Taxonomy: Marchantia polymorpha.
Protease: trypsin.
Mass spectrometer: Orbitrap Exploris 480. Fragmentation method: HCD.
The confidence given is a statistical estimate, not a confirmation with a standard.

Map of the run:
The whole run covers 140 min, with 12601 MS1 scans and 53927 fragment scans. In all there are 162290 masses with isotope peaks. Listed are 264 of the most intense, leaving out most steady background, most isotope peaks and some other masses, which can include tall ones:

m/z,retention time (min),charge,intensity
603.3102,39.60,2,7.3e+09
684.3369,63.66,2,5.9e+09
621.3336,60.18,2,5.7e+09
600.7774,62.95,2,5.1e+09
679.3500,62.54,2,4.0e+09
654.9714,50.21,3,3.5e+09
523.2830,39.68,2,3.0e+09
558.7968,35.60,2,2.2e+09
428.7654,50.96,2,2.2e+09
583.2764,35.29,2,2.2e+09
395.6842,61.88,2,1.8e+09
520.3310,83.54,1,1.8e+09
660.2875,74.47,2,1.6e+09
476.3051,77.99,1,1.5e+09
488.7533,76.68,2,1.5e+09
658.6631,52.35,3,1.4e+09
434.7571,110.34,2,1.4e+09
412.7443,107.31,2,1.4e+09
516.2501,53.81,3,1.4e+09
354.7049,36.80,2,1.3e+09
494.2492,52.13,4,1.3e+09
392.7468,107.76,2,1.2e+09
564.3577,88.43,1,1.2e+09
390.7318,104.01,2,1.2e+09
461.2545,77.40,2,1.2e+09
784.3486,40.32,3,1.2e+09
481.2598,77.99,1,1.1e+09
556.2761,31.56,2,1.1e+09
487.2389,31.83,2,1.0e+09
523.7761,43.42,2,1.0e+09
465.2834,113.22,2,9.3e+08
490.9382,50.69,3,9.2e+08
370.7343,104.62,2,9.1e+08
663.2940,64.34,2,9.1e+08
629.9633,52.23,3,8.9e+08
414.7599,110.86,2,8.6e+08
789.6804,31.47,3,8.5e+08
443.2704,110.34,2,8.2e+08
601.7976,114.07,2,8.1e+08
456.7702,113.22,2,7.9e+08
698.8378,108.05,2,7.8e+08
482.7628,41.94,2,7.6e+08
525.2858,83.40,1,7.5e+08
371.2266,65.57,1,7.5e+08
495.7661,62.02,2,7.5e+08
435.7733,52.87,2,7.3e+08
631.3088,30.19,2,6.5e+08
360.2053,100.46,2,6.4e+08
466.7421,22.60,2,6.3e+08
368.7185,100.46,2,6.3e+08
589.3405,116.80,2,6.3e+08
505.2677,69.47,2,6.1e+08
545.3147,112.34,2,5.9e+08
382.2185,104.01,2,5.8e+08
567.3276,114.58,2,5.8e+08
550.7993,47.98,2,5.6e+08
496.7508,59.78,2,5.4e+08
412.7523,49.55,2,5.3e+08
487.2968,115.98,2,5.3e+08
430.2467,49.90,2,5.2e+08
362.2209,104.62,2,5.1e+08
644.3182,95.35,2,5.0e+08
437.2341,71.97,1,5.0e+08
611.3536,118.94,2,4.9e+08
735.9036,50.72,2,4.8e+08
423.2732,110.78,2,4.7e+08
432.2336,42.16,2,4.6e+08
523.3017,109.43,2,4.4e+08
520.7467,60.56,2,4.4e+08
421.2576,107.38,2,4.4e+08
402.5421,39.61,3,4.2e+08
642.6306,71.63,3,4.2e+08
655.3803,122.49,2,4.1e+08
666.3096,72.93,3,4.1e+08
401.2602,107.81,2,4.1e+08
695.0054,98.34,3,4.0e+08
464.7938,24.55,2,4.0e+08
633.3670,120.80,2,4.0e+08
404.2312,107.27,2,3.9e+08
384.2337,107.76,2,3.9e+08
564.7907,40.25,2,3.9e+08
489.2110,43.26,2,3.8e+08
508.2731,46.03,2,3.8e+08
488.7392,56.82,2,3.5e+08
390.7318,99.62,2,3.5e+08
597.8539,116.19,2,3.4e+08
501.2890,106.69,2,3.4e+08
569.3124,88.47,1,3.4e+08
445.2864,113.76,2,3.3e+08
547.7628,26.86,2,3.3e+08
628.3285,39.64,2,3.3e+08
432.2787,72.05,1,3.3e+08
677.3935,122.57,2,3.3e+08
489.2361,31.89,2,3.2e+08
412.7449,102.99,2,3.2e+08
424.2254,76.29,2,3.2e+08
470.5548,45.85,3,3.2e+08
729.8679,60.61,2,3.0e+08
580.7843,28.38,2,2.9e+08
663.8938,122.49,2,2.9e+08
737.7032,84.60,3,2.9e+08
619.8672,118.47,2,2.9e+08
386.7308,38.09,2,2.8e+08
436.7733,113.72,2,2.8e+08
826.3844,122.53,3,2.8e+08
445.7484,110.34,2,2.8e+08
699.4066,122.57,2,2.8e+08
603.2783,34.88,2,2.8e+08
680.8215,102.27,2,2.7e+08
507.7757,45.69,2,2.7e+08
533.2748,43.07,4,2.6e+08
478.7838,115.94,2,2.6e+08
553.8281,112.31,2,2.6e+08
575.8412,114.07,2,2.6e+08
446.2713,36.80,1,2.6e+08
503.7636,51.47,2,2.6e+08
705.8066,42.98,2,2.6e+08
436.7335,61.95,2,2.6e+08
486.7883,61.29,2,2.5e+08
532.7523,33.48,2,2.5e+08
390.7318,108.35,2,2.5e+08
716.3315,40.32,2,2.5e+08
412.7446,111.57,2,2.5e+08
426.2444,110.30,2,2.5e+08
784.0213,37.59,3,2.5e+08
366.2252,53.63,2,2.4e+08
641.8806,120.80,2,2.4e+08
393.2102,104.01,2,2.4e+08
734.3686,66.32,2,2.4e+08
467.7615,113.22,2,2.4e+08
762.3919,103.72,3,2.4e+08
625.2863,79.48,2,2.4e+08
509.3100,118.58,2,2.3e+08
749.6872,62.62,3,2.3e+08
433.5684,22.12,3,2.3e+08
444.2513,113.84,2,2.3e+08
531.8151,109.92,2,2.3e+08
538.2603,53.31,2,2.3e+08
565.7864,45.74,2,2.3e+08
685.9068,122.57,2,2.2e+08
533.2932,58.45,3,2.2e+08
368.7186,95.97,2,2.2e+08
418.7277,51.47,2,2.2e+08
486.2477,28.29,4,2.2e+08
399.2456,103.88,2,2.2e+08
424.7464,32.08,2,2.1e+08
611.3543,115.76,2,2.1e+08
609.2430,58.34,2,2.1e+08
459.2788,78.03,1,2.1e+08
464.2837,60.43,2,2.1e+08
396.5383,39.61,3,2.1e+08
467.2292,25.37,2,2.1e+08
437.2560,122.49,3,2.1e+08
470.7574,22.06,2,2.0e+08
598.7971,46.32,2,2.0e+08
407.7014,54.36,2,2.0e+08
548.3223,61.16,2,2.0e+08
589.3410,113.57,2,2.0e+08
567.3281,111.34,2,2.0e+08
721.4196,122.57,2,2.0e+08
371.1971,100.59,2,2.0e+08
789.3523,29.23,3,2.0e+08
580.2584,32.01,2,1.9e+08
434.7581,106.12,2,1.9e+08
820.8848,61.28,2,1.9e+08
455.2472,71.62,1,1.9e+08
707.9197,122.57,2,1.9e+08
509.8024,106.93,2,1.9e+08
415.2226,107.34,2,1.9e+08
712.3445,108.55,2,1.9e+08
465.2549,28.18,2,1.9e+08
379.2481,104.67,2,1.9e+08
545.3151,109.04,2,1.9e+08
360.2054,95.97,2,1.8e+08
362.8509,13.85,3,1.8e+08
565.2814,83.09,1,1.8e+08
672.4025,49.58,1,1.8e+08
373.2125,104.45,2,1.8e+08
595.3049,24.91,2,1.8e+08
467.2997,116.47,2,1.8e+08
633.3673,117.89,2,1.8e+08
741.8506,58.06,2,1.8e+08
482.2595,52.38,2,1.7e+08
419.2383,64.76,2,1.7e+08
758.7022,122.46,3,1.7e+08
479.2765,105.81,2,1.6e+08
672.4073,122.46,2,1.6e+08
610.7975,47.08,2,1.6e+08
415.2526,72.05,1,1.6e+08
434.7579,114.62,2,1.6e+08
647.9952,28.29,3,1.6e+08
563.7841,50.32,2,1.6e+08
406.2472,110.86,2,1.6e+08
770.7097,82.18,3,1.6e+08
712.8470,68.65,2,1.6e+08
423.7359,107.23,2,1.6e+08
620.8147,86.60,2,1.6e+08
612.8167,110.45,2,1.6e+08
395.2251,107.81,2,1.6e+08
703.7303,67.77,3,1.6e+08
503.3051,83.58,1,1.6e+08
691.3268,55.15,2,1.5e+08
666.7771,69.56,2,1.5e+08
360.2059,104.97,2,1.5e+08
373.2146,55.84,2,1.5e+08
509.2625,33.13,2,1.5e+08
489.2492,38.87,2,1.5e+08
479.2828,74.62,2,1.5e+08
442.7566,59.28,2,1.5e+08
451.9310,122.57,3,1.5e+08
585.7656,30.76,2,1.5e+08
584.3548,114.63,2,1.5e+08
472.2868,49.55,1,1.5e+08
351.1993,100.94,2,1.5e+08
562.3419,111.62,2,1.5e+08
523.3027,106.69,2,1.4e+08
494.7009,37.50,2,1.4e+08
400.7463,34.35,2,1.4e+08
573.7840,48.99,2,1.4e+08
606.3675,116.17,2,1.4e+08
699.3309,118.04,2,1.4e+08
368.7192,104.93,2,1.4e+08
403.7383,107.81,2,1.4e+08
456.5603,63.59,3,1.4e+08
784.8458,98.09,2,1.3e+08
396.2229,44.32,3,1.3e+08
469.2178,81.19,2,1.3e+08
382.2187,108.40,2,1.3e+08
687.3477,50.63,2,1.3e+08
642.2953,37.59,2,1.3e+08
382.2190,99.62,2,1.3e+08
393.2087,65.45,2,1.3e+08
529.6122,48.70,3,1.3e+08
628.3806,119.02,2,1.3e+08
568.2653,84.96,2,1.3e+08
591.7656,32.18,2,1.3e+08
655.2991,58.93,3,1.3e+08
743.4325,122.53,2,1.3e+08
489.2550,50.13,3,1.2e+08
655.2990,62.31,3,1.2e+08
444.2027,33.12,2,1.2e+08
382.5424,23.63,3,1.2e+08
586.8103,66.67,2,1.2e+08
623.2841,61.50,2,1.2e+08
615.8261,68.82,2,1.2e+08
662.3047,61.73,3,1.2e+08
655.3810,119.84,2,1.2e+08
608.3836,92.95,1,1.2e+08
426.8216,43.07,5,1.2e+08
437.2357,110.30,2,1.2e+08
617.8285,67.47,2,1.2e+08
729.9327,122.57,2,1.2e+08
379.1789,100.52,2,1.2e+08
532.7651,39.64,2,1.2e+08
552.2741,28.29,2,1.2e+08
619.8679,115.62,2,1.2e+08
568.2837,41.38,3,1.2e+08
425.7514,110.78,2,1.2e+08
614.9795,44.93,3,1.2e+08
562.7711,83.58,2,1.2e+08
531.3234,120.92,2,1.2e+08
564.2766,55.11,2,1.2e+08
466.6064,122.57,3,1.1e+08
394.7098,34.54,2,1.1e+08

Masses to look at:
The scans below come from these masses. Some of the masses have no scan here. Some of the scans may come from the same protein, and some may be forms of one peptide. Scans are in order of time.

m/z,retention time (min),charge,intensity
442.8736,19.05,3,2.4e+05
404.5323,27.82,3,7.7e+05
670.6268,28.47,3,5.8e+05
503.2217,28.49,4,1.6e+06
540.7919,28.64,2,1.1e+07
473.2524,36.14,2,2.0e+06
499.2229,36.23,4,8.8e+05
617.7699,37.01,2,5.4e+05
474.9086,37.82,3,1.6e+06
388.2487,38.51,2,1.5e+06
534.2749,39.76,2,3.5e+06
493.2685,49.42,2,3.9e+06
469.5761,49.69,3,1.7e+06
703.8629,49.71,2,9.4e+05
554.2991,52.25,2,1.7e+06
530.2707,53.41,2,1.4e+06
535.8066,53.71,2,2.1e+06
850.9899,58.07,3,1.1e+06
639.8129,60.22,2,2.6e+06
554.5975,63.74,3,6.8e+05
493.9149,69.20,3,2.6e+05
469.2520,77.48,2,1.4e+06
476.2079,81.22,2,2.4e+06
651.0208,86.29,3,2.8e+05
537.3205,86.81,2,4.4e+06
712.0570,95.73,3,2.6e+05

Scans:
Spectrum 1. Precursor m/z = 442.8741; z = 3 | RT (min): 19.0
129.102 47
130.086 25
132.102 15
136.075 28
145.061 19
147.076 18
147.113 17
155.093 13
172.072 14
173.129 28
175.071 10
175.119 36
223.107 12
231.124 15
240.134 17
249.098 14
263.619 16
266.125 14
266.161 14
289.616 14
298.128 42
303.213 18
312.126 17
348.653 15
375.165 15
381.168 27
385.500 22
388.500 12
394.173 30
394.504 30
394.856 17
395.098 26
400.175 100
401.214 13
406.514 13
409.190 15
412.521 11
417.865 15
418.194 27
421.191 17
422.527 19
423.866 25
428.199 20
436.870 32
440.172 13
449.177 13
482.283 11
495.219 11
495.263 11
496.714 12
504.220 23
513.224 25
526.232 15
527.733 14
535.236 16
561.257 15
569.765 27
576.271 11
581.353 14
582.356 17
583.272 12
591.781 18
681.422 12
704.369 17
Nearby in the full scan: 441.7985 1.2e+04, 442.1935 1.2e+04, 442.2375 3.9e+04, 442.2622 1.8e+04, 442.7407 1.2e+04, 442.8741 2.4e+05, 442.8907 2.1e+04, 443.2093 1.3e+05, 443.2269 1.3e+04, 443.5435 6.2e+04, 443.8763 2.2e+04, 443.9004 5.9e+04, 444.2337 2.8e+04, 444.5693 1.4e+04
Labelled peaks: nothing assigned
Match: none found

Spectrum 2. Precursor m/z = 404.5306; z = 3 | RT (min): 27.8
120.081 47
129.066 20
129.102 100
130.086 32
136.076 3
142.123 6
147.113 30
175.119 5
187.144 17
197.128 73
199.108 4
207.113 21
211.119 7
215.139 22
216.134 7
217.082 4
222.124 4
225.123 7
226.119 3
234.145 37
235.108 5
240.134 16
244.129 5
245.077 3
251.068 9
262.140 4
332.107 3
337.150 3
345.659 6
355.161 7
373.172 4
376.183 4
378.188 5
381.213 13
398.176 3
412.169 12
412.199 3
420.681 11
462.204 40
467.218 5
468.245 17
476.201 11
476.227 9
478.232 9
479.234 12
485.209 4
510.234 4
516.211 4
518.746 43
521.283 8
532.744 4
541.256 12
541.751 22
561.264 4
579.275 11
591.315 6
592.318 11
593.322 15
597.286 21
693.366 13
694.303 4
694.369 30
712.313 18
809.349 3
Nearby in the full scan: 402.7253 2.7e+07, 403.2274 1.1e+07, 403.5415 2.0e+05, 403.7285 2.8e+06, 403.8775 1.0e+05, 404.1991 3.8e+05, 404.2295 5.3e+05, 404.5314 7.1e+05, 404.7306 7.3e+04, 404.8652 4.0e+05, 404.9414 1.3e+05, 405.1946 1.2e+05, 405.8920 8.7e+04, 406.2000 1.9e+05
Labelled peaks:
y1 +K 147.113
y2 +S 234.145
y3 +F 381.213
y4 +S 468.245
y5 +E 597.286
y6 +D 712.313
y1-H2O 129.102
y1-NH3 130.086
y2-H2O 216.134
y5-H2O 579.275
y6-H2O 694.303
y7-NH3^2 412.199
y8-H2O^2 476.227
b2-H2O 225.123
a2 215.139
internal-DES 332.107
internal-EKD-H2O 355.161
internal-EKD 373.172
immonium F 120.081
Match: EIEKDESFSK
ID confidence: highly likely, 90%
Not ruled out: ELEKDESFSK - less likely, 10%
These differ only by I and L, which have the same mass.
Protein: Chalcone-flavonone isomerase family protein (AXG93_815s1250, A0A176W1H7)

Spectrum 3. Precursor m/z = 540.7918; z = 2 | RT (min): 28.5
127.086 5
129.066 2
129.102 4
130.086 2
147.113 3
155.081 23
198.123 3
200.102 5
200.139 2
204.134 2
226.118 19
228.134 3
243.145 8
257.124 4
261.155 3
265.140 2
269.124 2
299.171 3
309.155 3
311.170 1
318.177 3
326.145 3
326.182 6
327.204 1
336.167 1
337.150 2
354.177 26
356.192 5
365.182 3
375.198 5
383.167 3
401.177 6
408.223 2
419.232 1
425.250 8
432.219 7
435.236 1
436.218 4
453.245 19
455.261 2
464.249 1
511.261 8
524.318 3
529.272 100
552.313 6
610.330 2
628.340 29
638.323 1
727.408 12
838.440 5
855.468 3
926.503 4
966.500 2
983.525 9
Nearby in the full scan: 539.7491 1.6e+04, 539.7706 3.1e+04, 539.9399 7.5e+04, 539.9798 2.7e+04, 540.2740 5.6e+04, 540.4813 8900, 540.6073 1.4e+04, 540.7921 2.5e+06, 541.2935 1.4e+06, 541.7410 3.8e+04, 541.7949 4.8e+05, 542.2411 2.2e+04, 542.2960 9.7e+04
Labelled peaks:
y1 +K 147.113
y2 +G 204.134
y3 +G 261.155
y4 +G 318.177
y5 +G 375.198
y6 +G 432.219
y7 +P 529.272
y7^2 265.140
y8 +V 628.340
y9 +V 727.408
y10 +Q 855.468
y11 +A 926.503
y12 +G 983.525
b2 +PG 155.081
b3 +A 226.118
b4 +Q 354.177
b5 +V 453.245
b6 +V 552.313
y1-H2O 129.102
y1-NH3 130.086
y3-H2O 243.145
y10-NH3 838.440
y12-NH3 966.500
b4-H2O 336.167
b4-NH3 337.150
b5-H2O 435.236
b5-NH3 436.218
a2 127.086
a3 198.123
a4 326.182
a5 425.250
a6 524.318
internal-GA 129.066
internal-AQ 200.102
internal-QV-CO 200.139
internal-QV 228.134
internal-GAQ 257.124
internal-PGGG 269.124
internal-AQV 299.171
internal-VPGG 311.170
internal-PGGGG 326.145
internal-QVV 327.204
internal-GAQV 356.192
internal-PGGGGG 383.167
Match: PGAQVVPGGGGGK
ID confidence: almost certain, 99%
Protein: T-complex protein 1 subunit delta (Mp_6g14150, A0AAF6BRW2)

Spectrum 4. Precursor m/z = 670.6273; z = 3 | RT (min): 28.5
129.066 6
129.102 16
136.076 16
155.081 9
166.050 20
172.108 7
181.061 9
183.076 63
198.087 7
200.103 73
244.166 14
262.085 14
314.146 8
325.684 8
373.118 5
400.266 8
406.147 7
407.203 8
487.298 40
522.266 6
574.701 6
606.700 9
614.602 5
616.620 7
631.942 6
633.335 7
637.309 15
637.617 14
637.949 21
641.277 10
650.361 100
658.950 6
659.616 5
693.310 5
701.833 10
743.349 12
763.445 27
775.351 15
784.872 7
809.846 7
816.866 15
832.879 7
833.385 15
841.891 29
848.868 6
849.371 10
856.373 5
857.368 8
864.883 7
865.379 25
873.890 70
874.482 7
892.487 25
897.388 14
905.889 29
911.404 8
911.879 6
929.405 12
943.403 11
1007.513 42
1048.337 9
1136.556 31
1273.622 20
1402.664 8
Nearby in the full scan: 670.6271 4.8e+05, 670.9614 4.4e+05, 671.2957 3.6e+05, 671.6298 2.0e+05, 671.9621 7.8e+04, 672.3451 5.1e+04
Labelled peaks:
y2 +PK 244.166
y3 +R 400.266
y4 +S 487.298
y5 +Y 650.361
y5^2 325.684
y6 +I 763.445
y7 +E 892.487
y8 +D 1007.513
y9 +E 1136.556
y10 +H 1273.622
y10^2 637.309
y11 +E 1402.664
y11^2 701.833
y12^2 +M[Oxidation] 775.351
y13^2 +M[Oxidation] 848.868
y14^2 +N 905.889
b2 +AQ 200.103
b3 +N 314.146
y1-H2O 129.102
y5-NH3 633.335
y7-H2O 874.482
y12-CH4SO^2 743.349
y13-CH4SO^2 816.866
y14-CH4SO^2 873.890
b2-NH3 183.076
a2 172.108
internal-NM[Oxidation] 262.085
internal-YSR 407.203
immonium Y 136.076
y13^2 13C 849.371
Match: AQNM[Oxidation]M[Oxidation]EHEDEIYSRPK
ID confidence: almost certain, 99%
Protein: DEAD-box RNA helicase (Mp_4g21330, A0AAF6BC97)

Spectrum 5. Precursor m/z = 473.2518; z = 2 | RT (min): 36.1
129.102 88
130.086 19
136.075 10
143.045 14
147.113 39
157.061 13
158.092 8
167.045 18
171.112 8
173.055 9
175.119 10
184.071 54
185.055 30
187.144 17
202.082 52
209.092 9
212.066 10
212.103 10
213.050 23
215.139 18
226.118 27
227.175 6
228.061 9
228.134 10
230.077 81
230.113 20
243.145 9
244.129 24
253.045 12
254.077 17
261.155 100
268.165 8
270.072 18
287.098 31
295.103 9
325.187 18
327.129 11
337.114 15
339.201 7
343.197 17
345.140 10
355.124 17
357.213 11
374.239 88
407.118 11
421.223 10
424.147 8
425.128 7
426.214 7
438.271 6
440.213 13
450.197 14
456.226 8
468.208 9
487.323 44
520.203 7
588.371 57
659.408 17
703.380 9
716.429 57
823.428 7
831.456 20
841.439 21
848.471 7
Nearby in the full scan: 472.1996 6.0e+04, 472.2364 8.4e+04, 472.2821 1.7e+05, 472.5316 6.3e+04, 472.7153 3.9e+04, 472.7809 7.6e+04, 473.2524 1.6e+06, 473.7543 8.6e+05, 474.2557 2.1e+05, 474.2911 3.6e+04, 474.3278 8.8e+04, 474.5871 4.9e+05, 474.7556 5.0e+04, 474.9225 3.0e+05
Labelled peaks:
y1 +K 147.113
y2 +N 261.155
y3 +L 374.239
y4 +I 487.323
y5 +T 588.371
y6 +A 659.408
y7 +G 716.429
y8 +D 831.456
b2 +ND 230.077
b3 +G 287.098
y1-H2O 129.102
y1-NH3 130.086
y2-H2O 243.145
y2-NH3 244.129
y3-NH3 357.213
b2-H2O 212.066
b2-NH3 213.050
b3-NH3 270.072
a2 202.082
internal-DG 173.055
internal-TI-CO 187.144
internal-GAT-H2O 212.103
internal-TI 215.139
internal-IL 227.175
internal-LN 228.134
internal-GAT 230.113
internal-GATI 343.197
internal-DGAT 345.140
Match: NDGATILNK
ID confidence: almost certain, 99%
Protein: T-complex protein 1 subunit delta (Mp_6g14150, A0AAF6BRW2)

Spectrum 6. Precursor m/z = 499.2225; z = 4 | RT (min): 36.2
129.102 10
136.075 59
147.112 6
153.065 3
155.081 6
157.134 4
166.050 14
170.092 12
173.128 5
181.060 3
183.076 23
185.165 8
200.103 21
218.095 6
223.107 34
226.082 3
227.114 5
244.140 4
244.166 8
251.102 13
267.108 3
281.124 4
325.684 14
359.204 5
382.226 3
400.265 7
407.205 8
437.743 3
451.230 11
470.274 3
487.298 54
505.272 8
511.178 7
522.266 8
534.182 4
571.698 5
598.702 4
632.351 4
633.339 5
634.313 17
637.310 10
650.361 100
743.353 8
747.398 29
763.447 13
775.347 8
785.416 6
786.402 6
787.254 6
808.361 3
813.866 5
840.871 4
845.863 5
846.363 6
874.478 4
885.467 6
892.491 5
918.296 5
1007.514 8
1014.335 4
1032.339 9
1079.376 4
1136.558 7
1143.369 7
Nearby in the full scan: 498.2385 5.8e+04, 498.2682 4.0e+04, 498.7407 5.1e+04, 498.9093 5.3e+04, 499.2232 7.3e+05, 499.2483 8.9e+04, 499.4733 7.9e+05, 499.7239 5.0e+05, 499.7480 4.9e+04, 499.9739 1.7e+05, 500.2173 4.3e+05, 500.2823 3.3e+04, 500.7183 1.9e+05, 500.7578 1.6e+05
Against scan 4, this peptide measures about 16.00 Da lighter. The peaks in common include that scan's y5, y5^2, y6, y7, y8, y9, y10^2 and y12^2. Shifted by that mass, divided by the ion's charge: that scan's y13^2 to 840.871.
Labelled peaks:
y1 +K 147.112
y2 +P 244.166
y3 +R 400.265
y4 +S 487.298
y5 +Y 650.361
y5^2 325.684
y6 +I 763.447
y6^2 382.226
y7 +E 892.491
y8 +D 1007.514
y9 +E 1136.558
y10^2 +H 637.310
y12^2 +M[Oxidation]E 775.347
y13^2 +M 840.871
b2 +AQ 200.103
y1-H2O 129.102
y4-NH3 470.274
y5-H2O 632.351
y5-NH3 633.339
y7-H2O 874.478
y7-H2O^2 437.743
y12-CH4SO^2 743.353
b2-NH3 183.076
internal-YS-CO 223.107
internal-SR 244.140
internal-YS 251.102
internal-EH 267.108
internal-YSR 407.205
internal-EHED 511.178
immonium Y 136.075
Match: AQNMM[Oxidation]EHEDEIYSRPK
ID confidence: highly likely, 90%
Not ruled out: AQNM[Oxidation]MEHEDEIYSRPK - less likely, 5%
The site of the modification is ambiguous.
Protein: DEAD-box RNA helicase (Mp_4g21330, A0AAF6BC97)

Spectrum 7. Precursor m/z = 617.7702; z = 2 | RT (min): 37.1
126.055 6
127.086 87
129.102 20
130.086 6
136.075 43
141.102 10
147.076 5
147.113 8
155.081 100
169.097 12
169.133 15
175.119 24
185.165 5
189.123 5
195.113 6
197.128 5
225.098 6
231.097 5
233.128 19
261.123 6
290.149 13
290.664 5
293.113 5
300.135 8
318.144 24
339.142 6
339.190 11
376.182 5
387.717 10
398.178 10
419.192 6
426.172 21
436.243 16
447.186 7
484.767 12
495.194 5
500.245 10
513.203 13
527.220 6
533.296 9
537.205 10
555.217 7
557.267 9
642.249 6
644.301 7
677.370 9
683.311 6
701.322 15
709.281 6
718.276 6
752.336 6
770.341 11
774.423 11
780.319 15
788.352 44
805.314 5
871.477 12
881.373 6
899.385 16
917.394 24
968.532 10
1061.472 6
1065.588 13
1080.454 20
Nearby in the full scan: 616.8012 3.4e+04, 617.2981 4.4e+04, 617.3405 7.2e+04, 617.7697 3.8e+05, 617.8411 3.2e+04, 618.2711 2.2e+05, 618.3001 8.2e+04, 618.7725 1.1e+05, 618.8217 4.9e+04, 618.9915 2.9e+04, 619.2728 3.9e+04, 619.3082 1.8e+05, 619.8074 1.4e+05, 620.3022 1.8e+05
Labelled peaks:
y2 +GL 189.123
y5 +HSS 500.245
y6 +G 557.267
y7 +S 644.301
y8 +G 701.322
y9 +S 788.352
y10 +E 917.394
y11 +Y 1080.454
b2 +GP 155.081
b3 +Y 318.144
b4 +E 447.186
y8-H2O 683.311
y9-H2O 770.341
y10-H2O 899.385
b3-H2O 300.135
a2 127.086
a3 290.149
a4 419.192
internal-HS 225.098
internal-PY-CO 233.128
internal-PY 261.123
internal-YE 293.113
internal-GSGH 339.142
immonium Y 136.075
Match: GPYESGSGHSSGL
ID confidence: almost certain, 99%
Protein: Hornerin (HRNR, Q86YZ3, Homo sapiens), a common contaminant

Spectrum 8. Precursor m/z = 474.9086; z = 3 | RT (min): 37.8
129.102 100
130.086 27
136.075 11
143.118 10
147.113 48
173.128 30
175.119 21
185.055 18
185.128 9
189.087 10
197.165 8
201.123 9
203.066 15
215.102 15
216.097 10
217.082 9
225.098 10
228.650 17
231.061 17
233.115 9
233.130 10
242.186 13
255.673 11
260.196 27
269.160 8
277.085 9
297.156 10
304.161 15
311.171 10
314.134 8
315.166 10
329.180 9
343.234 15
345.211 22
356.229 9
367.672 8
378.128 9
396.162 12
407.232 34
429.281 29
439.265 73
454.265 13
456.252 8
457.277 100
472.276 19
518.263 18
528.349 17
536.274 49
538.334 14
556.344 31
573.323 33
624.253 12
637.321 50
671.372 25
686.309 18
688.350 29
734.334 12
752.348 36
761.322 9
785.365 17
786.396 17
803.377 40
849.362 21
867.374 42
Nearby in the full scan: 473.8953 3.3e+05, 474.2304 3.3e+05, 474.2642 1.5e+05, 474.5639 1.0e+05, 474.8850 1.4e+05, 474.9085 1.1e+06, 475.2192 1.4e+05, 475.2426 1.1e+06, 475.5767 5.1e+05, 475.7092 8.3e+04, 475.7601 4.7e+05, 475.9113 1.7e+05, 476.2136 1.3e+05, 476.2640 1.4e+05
Labelled peaks:
y1 +K 147.113
y2 +I 260.196
y3 +M[Oxidation] 407.232
y4 +E 536.274
y5 +T 637.321
y6 +D 752.348
y7 +D 867.374
b2 +KL 242.186
b4 +GG 356.229
b5 +T 457.277
b6 +V 556.344
b7 +D 671.372
b8 +D 786.396
y1-H2O 129.102
y1-NH3 130.086
y3-CH4SO 343.234
y4-CH4SO 472.276
y4-H2O 518.263
y5-CH4SO 573.323
y6-CH4SO 688.350
y6-H2O 734.334
y6-H2O^2 367.672
y7-CH4SO 803.377
y7-H2O 849.362
b5-H2O 439.265
b6-H2O 538.334
a5 429.281
a6 528.349
internal-TV-CO 173.128
internal-DT-CO 189.087
internal-TV 201.123
internal-DD-CO 203.066
internal-VD 215.102
internal-GGT 216.097
internal-DT 217.082
internal-DD 231.061
internal-EM[Oxidation] 277.085
internal-GGTV 315.166
internal-LGGT 329.180
Match: KLGGTVDDTEM[Oxidation]IK
ID confidence: almost certain, 99%
Protein: T-complex protein 1 subunit delta (Mp_6g14150, A0AAF6BRW2)

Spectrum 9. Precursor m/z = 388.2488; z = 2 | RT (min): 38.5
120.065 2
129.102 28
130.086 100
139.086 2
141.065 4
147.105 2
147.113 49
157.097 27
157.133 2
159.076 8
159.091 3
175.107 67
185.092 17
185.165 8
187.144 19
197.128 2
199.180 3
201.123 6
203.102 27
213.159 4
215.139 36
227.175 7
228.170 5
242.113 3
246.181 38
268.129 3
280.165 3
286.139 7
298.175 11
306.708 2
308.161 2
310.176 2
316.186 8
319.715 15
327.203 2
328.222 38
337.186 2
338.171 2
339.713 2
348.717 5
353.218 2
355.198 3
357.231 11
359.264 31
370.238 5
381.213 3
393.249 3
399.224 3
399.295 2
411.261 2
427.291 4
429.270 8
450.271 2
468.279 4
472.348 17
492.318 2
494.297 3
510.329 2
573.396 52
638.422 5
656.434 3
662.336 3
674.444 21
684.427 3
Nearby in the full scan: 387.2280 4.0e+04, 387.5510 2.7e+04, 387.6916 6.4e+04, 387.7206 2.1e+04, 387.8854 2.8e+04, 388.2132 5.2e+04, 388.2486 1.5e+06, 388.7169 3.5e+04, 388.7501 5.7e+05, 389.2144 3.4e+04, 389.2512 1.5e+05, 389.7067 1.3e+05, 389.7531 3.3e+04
Labelled peaks:
y1 +K 147.113
y2 +V 246.181
y3 +L 359.264
y4 +I 472.348
y5 +T 573.396
y6 +T 674.444
b2 +TT 203.102
y1-H2O 129.102
y1-NH3 130.086
y2-H2O 228.170
y6-H2O 656.434
b2-H2O 185.092
b3-H2O 286.139
b4-H2O 399.224
a2 175.107
internal-LV-CO 185.165
internal-TI-CO 187.144
internal-TI-H2O 197.128
internal-IL-CO 199.180
internal-LV 213.159
internal-TI 215.139
internal-IL 227.175
internal-TTI-H2O 298.175
internal-TTI 316.186
internal-TIL 328.222
internal-TILV 427.291
internal-TTIL 429.270
Match: TTTILVK
ID confidence: almost certain, 98%
Protein: T-complex protein 1 subunit delta (Mp_6g14150, A0AAF6BRW2)

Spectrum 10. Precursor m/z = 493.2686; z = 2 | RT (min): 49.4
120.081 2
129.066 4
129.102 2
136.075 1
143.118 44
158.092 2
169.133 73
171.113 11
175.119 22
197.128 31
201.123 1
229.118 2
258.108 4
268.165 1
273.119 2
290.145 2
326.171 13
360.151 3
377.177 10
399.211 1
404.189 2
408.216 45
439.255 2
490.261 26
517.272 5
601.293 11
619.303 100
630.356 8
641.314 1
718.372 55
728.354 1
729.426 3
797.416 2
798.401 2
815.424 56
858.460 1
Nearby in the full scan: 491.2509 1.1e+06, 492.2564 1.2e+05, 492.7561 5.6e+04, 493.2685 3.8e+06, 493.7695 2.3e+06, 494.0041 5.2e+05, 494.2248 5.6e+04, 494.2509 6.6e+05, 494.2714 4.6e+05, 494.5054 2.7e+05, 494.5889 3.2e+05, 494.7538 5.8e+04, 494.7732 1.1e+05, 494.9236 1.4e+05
Labelled peaks:
y1 +R 175.119
y2 +D 290.145
y3 +S 377.177
y4 +L 490.261
y5 +E 619.303
y6 +V 718.372
y7 +P 815.424
y7^2 408.216
b2 +AV 171.113
b3 +P 268.165
y1-NH3 158.092
y2-NH3 273.119
y3-NH3 360.151
y5-H2O 601.293
y7-H2O 797.416
y7-NH3 798.401
y7-H2O^2 399.211
a2 143.118
internal-VP-CO 169.133
internal-VP 197.128
internal-LS 201.123
internal-VE 229.118
internal-PVE 326.171
internal-PVEL 439.255
internal-PVELSD 641.314
Match: AVPVELSDR
ID confidence: almost certain, 99%
Protein: T-complex protein 1 subunit delta (Mp_6g14150, A0AAF6BRW2)

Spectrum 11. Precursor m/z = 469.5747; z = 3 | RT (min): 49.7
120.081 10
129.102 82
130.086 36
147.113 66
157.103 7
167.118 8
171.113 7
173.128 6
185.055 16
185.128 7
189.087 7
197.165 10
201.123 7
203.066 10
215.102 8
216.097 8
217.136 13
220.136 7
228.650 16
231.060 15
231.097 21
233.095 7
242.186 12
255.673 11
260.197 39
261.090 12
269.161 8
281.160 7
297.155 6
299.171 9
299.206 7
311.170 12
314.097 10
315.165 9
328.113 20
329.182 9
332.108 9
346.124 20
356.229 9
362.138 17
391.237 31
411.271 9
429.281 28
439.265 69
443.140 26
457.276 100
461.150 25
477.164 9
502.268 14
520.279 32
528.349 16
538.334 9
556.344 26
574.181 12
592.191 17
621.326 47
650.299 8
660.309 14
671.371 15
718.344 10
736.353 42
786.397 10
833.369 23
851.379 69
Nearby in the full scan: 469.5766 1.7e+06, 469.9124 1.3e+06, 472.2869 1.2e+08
Against scan 8, this peptide measures about 16.00 Da lighter. Recurring here: that scan's b2, b4, b5, b6, b7, b8, y1 and y2. Shifted by that mass: that scan's y3 to 391.237, y4 to 520.279, y5 to 621.326, y6 to 736.353, y7 to 851.379.
Labelled peaks:
y1 +K 147.113
y2 +I 260.197
y3 +M 391.237
y4 +E 520.279
y5 +T 621.326
y5^2 311.170
y6 +D 736.353
y7 +D 851.379
b2 +KL 242.186
b3 +G 299.206
b4 +G 356.229
b5 +T 457.276
b6 +V 556.344
b7 +D 671.371
b8 +D 786.397
y1-H2O 129.102
y1-NH3 130.086
y4-H2O 502.268
y6-H2O 718.344
y7-H2O 833.369
b5-H2O 439.265
b5-H2O^2 220.136
b6-H2O 538.334
a5 429.281
a6 528.349
internal-LG 171.113
internal-TV-CO 173.128
internal-TV 201.123
internal-DD-CO 203.066
internal-VD 215.102
internal-GGT 216.097
internal-DD 231.060
internal-TE 231.097
internal-EM-CO 233.095
internal-EM 261.090
internal-DDT-H2O 314.097
internal-GGTV 315.165
internal-DTE-H2O 328.113
internal-LGGT 329.182
internal-DDT 332.108
internal-DTE 346.124
internal-TEM 362.138
internal-DDTE 461.150
internal-DTEM 477.164
Match: KLGGTVDDTEMIK
ID confidence: highly likely, 90%
Protein: T-complex protein 1 subunit delta (Mp_6g14150, A0AAF6BRW2)

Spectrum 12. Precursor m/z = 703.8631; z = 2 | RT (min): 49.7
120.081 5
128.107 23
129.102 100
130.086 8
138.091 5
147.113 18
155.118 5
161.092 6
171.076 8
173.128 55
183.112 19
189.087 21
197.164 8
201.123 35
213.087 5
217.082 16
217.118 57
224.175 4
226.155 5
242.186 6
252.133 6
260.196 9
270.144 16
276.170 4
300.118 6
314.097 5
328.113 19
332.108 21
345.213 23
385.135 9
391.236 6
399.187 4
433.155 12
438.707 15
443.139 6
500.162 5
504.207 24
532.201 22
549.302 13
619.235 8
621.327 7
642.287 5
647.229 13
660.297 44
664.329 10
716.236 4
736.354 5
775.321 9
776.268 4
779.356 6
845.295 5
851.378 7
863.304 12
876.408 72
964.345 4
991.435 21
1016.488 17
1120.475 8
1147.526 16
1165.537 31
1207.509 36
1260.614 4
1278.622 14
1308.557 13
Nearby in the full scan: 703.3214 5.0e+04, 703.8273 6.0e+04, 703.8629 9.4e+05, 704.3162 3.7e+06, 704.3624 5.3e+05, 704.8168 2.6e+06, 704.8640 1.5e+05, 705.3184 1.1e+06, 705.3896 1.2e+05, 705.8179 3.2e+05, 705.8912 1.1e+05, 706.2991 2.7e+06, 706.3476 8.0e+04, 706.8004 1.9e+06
The same neutral mass as scan 11, in a different charge state and at about the same time. The peaks in common include scan 11's b2, y1, y2, y3, y5, y6 and y7.
Labelled peaks:
y1 +K 147.113
y2 +I 260.196
y3 +M 391.236
y5 +TE 621.327
y6 +D 736.354
y7 +D 851.378
y11 1165.537
y12 +L 1278.622
b2 +KL 242.186
b10 1016.488
b11 +M 1147.526
b12 +I 1260.614
y1-H2O 129.102
y1-NH3 130.086
b2-H2O 224.175
Match: KLGGTVDDTEMIK
ID confidence: almost certain, 99%
Protein: T-complex protein 1 subunit delta (Mp_6g14150, A0AAF6BRW2)

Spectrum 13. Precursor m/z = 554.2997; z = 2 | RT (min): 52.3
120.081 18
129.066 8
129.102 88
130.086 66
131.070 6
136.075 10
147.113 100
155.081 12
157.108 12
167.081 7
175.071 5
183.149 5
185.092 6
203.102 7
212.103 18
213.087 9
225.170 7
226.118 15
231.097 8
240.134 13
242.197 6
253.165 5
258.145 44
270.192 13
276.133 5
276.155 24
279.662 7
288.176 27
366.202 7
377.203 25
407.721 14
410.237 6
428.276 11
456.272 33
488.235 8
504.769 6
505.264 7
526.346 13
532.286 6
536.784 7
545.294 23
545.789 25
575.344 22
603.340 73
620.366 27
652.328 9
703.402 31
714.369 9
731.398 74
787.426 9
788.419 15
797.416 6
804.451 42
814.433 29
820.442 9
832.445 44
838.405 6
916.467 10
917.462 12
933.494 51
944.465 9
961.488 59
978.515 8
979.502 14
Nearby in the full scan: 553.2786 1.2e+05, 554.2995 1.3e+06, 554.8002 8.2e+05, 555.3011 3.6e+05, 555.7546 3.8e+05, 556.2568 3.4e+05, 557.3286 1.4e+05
Labelled peaks:
y1 +K 147.113
y2 +E 276.155
y3 +T 377.203
y4 +Q 505.264
y5 +F 652.328
y6 +W 838.405
b2 +RI 270.192
b3 +W 456.272
b4 +F 603.340
b5 +Q 731.398
b5^2 366.202
b6 +T 832.445
b7 +E 961.488
y1-H2O 129.102
y1-NH3 130.086
y2-H2O 258.145
y4-NH3 488.235
b2-NH3 253.165
b5-NH3 714.369
b6-H2O 814.433
b6-H2O^2 407.721
b7-NH3 944.465
a2 242.197
a3 428.276
a4 575.344
a5 703.402
a6 804.451
a7 933.494
precursor-H2O^2 545.294
precursor-NH3^2 545.789
internal-TE-CO 203.102
internal-TE-H2O 213.087
internal-TE 231.097
internal-FQ 276.133
immonium F 120.081
Match: RIWFQTEK
ID confidence: almost certain, 99%
Protein: DEAD-box RNA helicase (Mp_4g21330, A0AAF6BC97)

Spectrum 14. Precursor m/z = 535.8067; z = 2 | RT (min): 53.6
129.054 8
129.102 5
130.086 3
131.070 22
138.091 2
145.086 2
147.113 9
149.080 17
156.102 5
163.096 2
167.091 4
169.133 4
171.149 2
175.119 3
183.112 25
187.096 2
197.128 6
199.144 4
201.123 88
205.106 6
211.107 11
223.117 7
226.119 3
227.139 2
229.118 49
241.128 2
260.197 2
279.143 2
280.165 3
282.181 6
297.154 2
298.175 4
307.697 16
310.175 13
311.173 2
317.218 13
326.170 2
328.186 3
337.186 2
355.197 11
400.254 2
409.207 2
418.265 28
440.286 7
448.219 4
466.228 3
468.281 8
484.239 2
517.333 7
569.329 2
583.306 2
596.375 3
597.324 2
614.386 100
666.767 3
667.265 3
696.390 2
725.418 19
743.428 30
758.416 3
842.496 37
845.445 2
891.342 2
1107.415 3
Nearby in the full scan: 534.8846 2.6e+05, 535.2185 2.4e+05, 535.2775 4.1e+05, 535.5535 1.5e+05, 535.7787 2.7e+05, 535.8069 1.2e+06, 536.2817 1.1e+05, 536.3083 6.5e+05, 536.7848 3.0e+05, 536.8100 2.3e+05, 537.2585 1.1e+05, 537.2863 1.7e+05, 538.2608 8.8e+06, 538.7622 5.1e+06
Labelled peaks:
y1 +K 147.113
y2 +I 260.197
y3 +G 317.218
y4 +T 418.265
y5 +V 517.333
y6 +P 614.386
y6^2 307.697
y7 +E 743.428
y8 +V 842.496
b2 +EV 229.118
b3 +V 328.186
y1-H2O 129.102
y1-NH3 130.086
y4-H2O 400.254
y6-H2O 596.375
y7-H2O 725.418
b2-H2O 211.107
b3-H2O 310.175
a2 201.123
internal-PV-CO 169.133
internal-VV-CO 171.149
internal-PV 197.128
internal-VV 199.144
internal-PVT-H2O 280.165
internal-PVT 298.175
internal-VEP 326.170
internal-PVTG 355.197
internal-PVTGI 468.281
Match: EVVEPVTGIK
ID confidence: almost certain, 99%
Protein: Chalcone-flavonone isomerase family protein (AXG93_815s1250, A0A176W1H7)

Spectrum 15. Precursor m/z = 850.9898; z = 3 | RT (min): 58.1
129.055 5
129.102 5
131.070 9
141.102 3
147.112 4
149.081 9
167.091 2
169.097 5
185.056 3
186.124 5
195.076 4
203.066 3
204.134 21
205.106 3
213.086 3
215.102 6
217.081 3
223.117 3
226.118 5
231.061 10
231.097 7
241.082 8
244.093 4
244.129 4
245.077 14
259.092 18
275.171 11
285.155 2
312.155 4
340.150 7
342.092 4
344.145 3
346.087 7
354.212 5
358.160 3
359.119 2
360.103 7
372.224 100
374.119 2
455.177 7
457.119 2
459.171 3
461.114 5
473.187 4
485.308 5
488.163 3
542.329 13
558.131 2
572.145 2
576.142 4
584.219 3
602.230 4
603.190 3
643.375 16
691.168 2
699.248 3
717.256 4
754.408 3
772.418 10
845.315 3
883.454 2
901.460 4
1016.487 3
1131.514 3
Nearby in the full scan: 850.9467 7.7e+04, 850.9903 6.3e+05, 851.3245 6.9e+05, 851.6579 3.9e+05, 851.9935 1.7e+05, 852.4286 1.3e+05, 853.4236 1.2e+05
Labelled peaks:
y1 +K 147.112
y2 +G 204.134
y3 +A 275.171
y4 +P 372.224
y5 +L 485.308
y6 +G 542.329
y7 +T 643.375
y8 +E 772.418
y9 +E 901.460
y10 +D 1016.487
y11 +D 1131.514
b2 +EE 259.092
b3 +V 358.160
b4 +D 473.187
b5 +E 602.230
b6 +D 717.256
b7 +Q 845.315
y1-H2O 129.102
y2-H2O 186.124
y4-H2O 354.212
y8-H2O 754.408
y9-H2O 883.454
b2-H2O 241.082
b3-H2O 340.150
b4-H2O 455.177
b5-H2O 584.219
b6-H2O 699.248
a2 231.097
internal-PA-CO 141.102
internal-PA 169.097
internal-DD-CO 203.066
internal-VD 215.102
internal-DE-CO 217.081
internal-PAG 226.118
internal-DD 231.061
internal-DQ 244.093
internal-DE 245.077
internal-DED-H2O 342.092
internal-EVD 344.145
internal-DDD 346.087
internal-DQD 359.119
internal-DED 360.103
internal-DEE 374.119
internal-VDED 459.171
internal-DDDD 461.114
internal-DEDQ 488.163
Match: EEVDEDQDDDDDDDEETGLPAGK
ID confidence: almost certain, 99%
Protein: DEAD-box RNA helicase (Mp_4g21330, A0AAF6BC97)

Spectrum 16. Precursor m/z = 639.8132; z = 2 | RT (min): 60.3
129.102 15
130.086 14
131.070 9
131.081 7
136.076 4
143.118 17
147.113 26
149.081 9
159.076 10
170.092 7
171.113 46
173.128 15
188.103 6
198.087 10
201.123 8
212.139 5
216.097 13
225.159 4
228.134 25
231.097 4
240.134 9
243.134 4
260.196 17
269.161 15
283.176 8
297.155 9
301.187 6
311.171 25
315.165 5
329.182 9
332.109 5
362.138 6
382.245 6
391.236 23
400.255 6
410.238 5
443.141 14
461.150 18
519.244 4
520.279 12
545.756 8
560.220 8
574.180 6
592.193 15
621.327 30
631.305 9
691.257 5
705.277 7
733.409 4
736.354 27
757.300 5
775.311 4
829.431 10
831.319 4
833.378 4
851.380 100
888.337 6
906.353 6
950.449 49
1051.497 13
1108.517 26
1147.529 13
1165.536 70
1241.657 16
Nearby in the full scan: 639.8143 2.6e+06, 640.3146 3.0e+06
Relative to scan 11, the neutral mass is about 128.09 Da lighter. The peaks in common include that scan's y1, y2, y3, y4, y5, y6 and y7. Shifted by that mass: that scan's b3 to 171.113 (b2 here), b4 to 228.134 (b3 here), b5 to 329.182 (b4 here).
Labelled peaks:
y1 +K 147.113
y2 +I 260.196
y3 +M 391.236
y4 +E 520.279
y5 +T 621.327
y6 +D 736.354
y7 +D 851.380
y8 +V 950.449
y9 +T 1051.497
y10 +G 1108.517
y11 +G 1165.536
b2 +LG 171.113
b3 +G 228.134
b4 +T 329.182
y1-H2O 129.102
y1-NH3 130.086
y10-H2O^2 545.756
y11-H2O 1147.529
b4-H2O 311.171
b5-H2O 410.238
a2 143.118
a4 301.187
precursor-NH3^2 631.305
internal-GT-CO 131.081
internal-GT 159.076
internal-TV-CO 173.128
internal-GGT-H2O 198.087
internal-TV 201.123
internal-GGT 216.097
internal-TE 231.097
internal-GGTV 315.165
internal-DDT 332.109
internal-TEM 362.138
internal-DDTE 461.150
Match: LGGTVDDTEMIK
ID confidence: almost certain, 99%
Protein: T-complex protein 1 subunit delta (Mp_6g14150, A0AAF6BRW2)

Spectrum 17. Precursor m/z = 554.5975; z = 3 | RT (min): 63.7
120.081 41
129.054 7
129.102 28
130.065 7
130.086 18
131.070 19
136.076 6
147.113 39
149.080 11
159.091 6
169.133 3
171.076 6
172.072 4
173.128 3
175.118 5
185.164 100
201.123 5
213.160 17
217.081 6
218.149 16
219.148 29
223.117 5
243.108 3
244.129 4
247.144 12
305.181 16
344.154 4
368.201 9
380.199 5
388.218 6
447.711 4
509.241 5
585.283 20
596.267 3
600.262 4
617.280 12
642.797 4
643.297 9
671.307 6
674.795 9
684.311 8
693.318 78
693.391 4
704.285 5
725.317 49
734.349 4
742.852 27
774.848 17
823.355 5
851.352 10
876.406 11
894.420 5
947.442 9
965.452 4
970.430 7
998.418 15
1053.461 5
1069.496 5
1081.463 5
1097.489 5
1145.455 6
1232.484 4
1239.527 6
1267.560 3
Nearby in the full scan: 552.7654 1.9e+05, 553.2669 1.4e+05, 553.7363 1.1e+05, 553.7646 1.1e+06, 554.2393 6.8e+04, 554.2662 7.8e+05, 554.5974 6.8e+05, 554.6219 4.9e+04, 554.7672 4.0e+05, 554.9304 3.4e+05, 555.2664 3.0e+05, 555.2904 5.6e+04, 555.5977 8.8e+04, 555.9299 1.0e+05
Labelled peaks:
y1 +K 147.113
y2 +A 218.149
y3 +S 305.181
y8^2 509.241
y10^2 +TD 617.280
y11^2 +D 674.795
y12^2 +T 725.317
y13^2 +V 774.848
b2 +IV 213.160
y1-H2O 129.102
y1-NH3 130.086
y2-NH3 201.123
y4-CH4SO 388.218
y10-CH4SO^2 585.283
y11-CH4SO^2 642.797
y12-CH4SO^2 693.318
y13-CH4SO^2 742.852
a2 185.164
internal-TD 217.081
immonium F 120.081
Match: IVTDTDRDFFM[Oxidation]SAK
ID confidence: almost certain, 99%
Protein: ATP-dependent Clp protease proteolytic subunit (AXG93_1603s1010, A0A176VUW5)

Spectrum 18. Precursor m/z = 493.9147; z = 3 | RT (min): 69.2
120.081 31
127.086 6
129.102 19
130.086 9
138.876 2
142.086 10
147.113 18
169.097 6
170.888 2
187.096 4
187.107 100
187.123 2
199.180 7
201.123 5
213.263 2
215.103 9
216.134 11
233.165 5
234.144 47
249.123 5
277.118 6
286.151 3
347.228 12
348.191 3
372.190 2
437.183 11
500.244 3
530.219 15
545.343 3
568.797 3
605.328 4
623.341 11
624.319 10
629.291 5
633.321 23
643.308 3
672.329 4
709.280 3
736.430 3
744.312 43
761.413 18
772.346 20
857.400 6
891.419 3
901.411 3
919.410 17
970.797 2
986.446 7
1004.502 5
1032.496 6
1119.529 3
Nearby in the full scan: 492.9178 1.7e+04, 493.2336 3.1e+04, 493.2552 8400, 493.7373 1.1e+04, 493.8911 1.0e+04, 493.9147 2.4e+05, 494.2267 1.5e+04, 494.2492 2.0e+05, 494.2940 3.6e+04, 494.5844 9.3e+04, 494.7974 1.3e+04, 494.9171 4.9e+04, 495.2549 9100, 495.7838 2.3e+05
Labelled peaks:
y1 +K 147.113
y2 +S 234.144
y3 +I 347.228
y5 +EF 623.341
y6 +I 736.430
y9^2 +RED 568.797
y10^2 +E 633.321
b2 +DV 215.103
b4 +ER 500.244
b5 +E 629.291
b6 +D 744.312
b7 +I 857.400
b8 +E 986.446
y1-H2O 129.102
y1-NH3 130.086
y2-H2O 216.134
y5-H2O 605.328
y10-H2O^2 624.319
a2 187.107
internal-IS 201.123
internal-EF-CO 249.123
internal-EF 277.118
internal-ER 286.151
internal-FIS 348.191
internal-ERED 530.219
immonium F 120.081
Match: DVEREDIEFISK
ID confidence: almost certain, 99%
Protein: T-complex protein 1 subunit delta (Mp_6g14150, A0AAF6BRW2)

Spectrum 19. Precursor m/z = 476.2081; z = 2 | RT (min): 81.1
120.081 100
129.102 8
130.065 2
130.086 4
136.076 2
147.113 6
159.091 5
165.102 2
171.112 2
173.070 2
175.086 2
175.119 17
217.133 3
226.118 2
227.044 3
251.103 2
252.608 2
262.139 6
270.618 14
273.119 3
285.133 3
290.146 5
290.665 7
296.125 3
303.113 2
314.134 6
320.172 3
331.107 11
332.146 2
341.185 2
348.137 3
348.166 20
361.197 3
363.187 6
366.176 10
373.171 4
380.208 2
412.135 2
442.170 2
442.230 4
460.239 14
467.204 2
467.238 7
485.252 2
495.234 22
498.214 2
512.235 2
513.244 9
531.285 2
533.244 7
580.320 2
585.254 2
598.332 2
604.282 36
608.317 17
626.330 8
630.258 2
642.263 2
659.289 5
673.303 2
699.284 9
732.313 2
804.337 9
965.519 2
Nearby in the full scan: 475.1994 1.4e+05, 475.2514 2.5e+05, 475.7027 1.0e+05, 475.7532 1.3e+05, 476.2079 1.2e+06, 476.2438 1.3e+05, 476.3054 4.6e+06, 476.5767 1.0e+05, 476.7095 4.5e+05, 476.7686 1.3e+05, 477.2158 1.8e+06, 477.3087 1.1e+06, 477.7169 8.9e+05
Labelled peaks: nothing assigned
Match: none found

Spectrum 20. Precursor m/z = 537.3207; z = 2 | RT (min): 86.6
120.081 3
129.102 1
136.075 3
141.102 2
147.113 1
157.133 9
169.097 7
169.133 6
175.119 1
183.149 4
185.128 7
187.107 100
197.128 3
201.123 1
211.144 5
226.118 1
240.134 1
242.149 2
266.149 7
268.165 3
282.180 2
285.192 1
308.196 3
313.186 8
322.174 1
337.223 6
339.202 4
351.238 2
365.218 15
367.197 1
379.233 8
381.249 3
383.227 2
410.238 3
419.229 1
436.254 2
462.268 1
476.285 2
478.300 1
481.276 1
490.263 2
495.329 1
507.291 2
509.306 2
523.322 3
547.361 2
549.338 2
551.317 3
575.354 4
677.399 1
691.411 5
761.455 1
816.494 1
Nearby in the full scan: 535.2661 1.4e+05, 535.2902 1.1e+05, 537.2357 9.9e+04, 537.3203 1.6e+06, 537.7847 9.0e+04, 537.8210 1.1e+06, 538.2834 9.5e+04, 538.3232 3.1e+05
Labelled peaks:
y2 +PA 187.107
y4 +PV 383.227
y6 +PA 551.317
y8 +PL 761.455
b2 +AL 185.128
b3 +Q 313.186
b4 +P 410.238
b5 +L 523.322
b7 +PA 691.411
y2-H2O 169.097
y3-H2O 268.165
y4-H2O 365.218
a2 157.133
a3 285.192
a5 495.329
internal-PV-CO 169.133
internal-PL-CO 183.149
internal-PV 197.128
internal-PL 211.144
internal-QP 226.118
internal-LQ 242.149
internal-PAP 266.149
internal-LPA 282.180
internal-PLP 308.196
internal-LQP 339.202
internal-PLPA 379.233
internal-QPLP 436.254
internal-PAPVP 462.268
internal-PLPAP 476.285
internal-PLPAPV 575.354
Match: ALQPLPAPVPA
ID confidence: almost certain, 99%
Protein: ATP-dependent Clp protease proteolytic subunit (AXG93_1603s1010, A0A176VUW5)

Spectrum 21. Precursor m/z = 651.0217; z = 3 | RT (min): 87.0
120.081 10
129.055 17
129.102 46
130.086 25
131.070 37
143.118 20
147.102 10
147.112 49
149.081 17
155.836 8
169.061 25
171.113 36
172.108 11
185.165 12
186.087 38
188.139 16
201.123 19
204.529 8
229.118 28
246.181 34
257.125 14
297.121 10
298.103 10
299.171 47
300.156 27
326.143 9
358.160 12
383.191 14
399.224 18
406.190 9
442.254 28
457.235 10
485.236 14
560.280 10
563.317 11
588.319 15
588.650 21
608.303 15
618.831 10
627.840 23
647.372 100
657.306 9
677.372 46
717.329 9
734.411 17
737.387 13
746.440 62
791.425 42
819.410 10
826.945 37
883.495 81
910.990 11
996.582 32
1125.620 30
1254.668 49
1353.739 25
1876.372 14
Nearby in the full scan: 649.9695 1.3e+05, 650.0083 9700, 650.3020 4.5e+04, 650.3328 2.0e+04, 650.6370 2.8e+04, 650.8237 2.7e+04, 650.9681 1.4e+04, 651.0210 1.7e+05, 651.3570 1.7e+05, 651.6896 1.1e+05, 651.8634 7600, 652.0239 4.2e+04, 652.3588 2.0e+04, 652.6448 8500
Labelled peaks:
y1 +K 147.112
y2 +V 246.181
y7 647.372
y8 +V 746.440
y9 +H 883.495
y9^2 442.254
y10 +I 996.582
y11 +E 1125.620
y11^2 563.317
y12 +E 1254.668
y12^2 627.840
y13 +V 1353.739
y13^2 677.372
y15^2 +DL 791.425
y16^2 +A 826.945
b2 +LG 171.113
b3 +Q 299.171
b5 +AD 485.236
y1-H2O 129.102
y1-NH3 130.086
y12-H2O^2 618.831
a2 143.118
internal-GQ 186.087
internal-SI 201.123
internal-DL 229.118
internal-GQA 257.125
internal-ADL 300.156
internal-VEE 358.160
internal-ADLV 399.224
Match: LGQADLVEEIHVGSGSIVK
ID confidence: almost certain, 99%
Protein: T-complex protein 1 subunit delta (Mp_6g14150, A0AAF6BRW2)

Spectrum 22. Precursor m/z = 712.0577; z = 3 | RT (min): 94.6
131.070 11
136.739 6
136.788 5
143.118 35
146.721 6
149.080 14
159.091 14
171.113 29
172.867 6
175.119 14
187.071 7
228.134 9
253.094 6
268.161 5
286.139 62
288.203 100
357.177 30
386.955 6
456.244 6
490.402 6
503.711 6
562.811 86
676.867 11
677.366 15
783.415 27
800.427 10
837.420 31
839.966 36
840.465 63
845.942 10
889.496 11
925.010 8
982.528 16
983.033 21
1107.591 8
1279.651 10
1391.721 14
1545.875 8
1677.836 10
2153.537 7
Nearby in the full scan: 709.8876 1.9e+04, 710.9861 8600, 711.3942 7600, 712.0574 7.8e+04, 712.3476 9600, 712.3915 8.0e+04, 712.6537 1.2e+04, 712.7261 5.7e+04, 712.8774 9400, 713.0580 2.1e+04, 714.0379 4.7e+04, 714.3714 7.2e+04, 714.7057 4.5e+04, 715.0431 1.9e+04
Labelled peaks:
y1 +R 175.119
y2 +L 288.203
y7 800.427
y10^2 +PAR 562.811
y12^2 +ID 676.867
y14^2 +NV 783.415
y15^2 +L 839.966
y16^2 +V 889.496
y17^2 +A 925.010
y18^2 +D 982.528
b2 +AV 171.113
b3 +D 286.139
b4 +A 357.177
b5 +V 456.244
b11 1107.591
a2 143.118
internal-DA 187.071
internal-LN 228.134
y12^2 13C 677.366
y15^2 13C 840.465
y18^2 13C 983.033
Match: AVDAVLNVIDPARPNSVDLR
ID confidence: almost certain, 99%
Protein: T-complex protein 1 subunit delta (Mp_6g14150, A0AAF6BRW2)

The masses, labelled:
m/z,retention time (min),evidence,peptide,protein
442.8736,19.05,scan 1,unassigned,-
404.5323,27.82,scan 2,EIEKDESFSK,Chalcone-flavonone isomerase family protein (A0A176W1H7)
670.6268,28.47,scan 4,AQNM[Oxidation]M[Oxidation]EHEDEIYSRPK,DEAD-box RNA helicase (A0AAF6BC97)
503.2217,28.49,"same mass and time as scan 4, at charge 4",AQNM[Oxidation]M[Oxidation]EHEDEIYSRPK,DEAD-box RNA helicase (A0AAF6BC97)
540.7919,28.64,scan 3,PGAQVVPGGGGGK,T-complex protein 1 subunit delta (A0AAF6BRW2)
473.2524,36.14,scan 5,NDGATILNK,T-complex protein 1 subunit delta (A0AAF6BRW2)
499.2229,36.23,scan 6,AQNMM[Oxidation]EHEDEIYSRPK (site uncertain),DEAD-box RNA helicase (A0AAF6BC97)
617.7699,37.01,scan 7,GPYESGSGHSSGL,"HRNR of Homo sapiens, a contaminant"
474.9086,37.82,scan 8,KLGGTVDDTEM[Oxidation]IK,T-complex protein 1 subunit delta (A0AAF6BRW2)
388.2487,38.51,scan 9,TTTILVK,T-complex protein 1 subunit delta (A0AAF6BRW2)
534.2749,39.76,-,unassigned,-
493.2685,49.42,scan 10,AVPVELSDR,T-complex protein 1 subunit delta (A0AAF6BRW2)
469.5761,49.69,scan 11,KLGGTVDDTEMIK,T-complex protein 1 subunit delta (A0AAF6BRW2)
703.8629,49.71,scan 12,KLGGTVDDTEMIK,T-complex protein 1 subunit delta (A0AAF6BRW2)
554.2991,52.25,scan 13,RIWFQTEK,DEAD-box RNA helicase (A0AAF6BC97)
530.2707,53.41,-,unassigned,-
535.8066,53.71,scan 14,EVVEPVTGIK,Chalcone-flavonone isomerase family protein (A0A176W1H7)
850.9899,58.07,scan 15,EEVDEDQDDDDDDDEETGLPAGK,DEAD-box RNA helicase (A0AAF6BC97)
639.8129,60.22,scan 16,LGGTVDDTEMIK,T-complex protein 1 subunit delta (A0AAF6BRW2)
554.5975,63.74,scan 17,IVTDTDRDFFM[Oxidation]SAK,ATP-dependent Clp protease proteolytic subunit (A0A176VUW5)
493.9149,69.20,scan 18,DVEREDIEFISK,T-complex protein 1 subunit delta (A0AAF6BRW2)
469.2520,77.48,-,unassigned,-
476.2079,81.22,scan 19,unassigned,-
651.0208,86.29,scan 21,LGQADLVEEIHVGSGSIVK,T-complex protein 1 subunit delta (A0AAF6BRW2)
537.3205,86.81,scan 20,ALQPLPAPVPA,ATP-dependent Clp protease proteolytic subunit (A0A176VUW5)
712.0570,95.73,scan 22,AVDAVLNVIDPARPNSVDLR,T-complex protein 1 subunit delta (A0AAF6BRW2)

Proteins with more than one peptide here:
- Scans 2 and 14: 2 peptides of Chalcone-flavonone isomerase family protein (AXG93_815s1250, A0A176W1H7). These scans cover residues 94-103 and 162-171 of its 301 residues.
- Scans 3, 5, 8, 9, 10, 11, 12, 16, 18, 21 and 22: 9 peptides of T-complex protein 1 subunit delta (Mp_6g14150, A0AAF6BRW2). These scans cover residues 2-14, 66-74, 146-154, 181-200, 207-219, 323-334, 352-370 and 380-386 of its 534 residues.
- Scans 4, 6, 13 and 15: 3 peptides of DEAD-box RNA helicase (Mp_4g21330, A0AAF6BC97). These scans cover residues 603-626 and 683-705 of its 804 residues.
- Scans 17 and 20: 2 peptides of ATP-dependent Clp protease proteolytic subunit (AXG93_1603s1010, A0A176VUW5). These scans cover residues 258-271 and 289-299 of its 299 residues.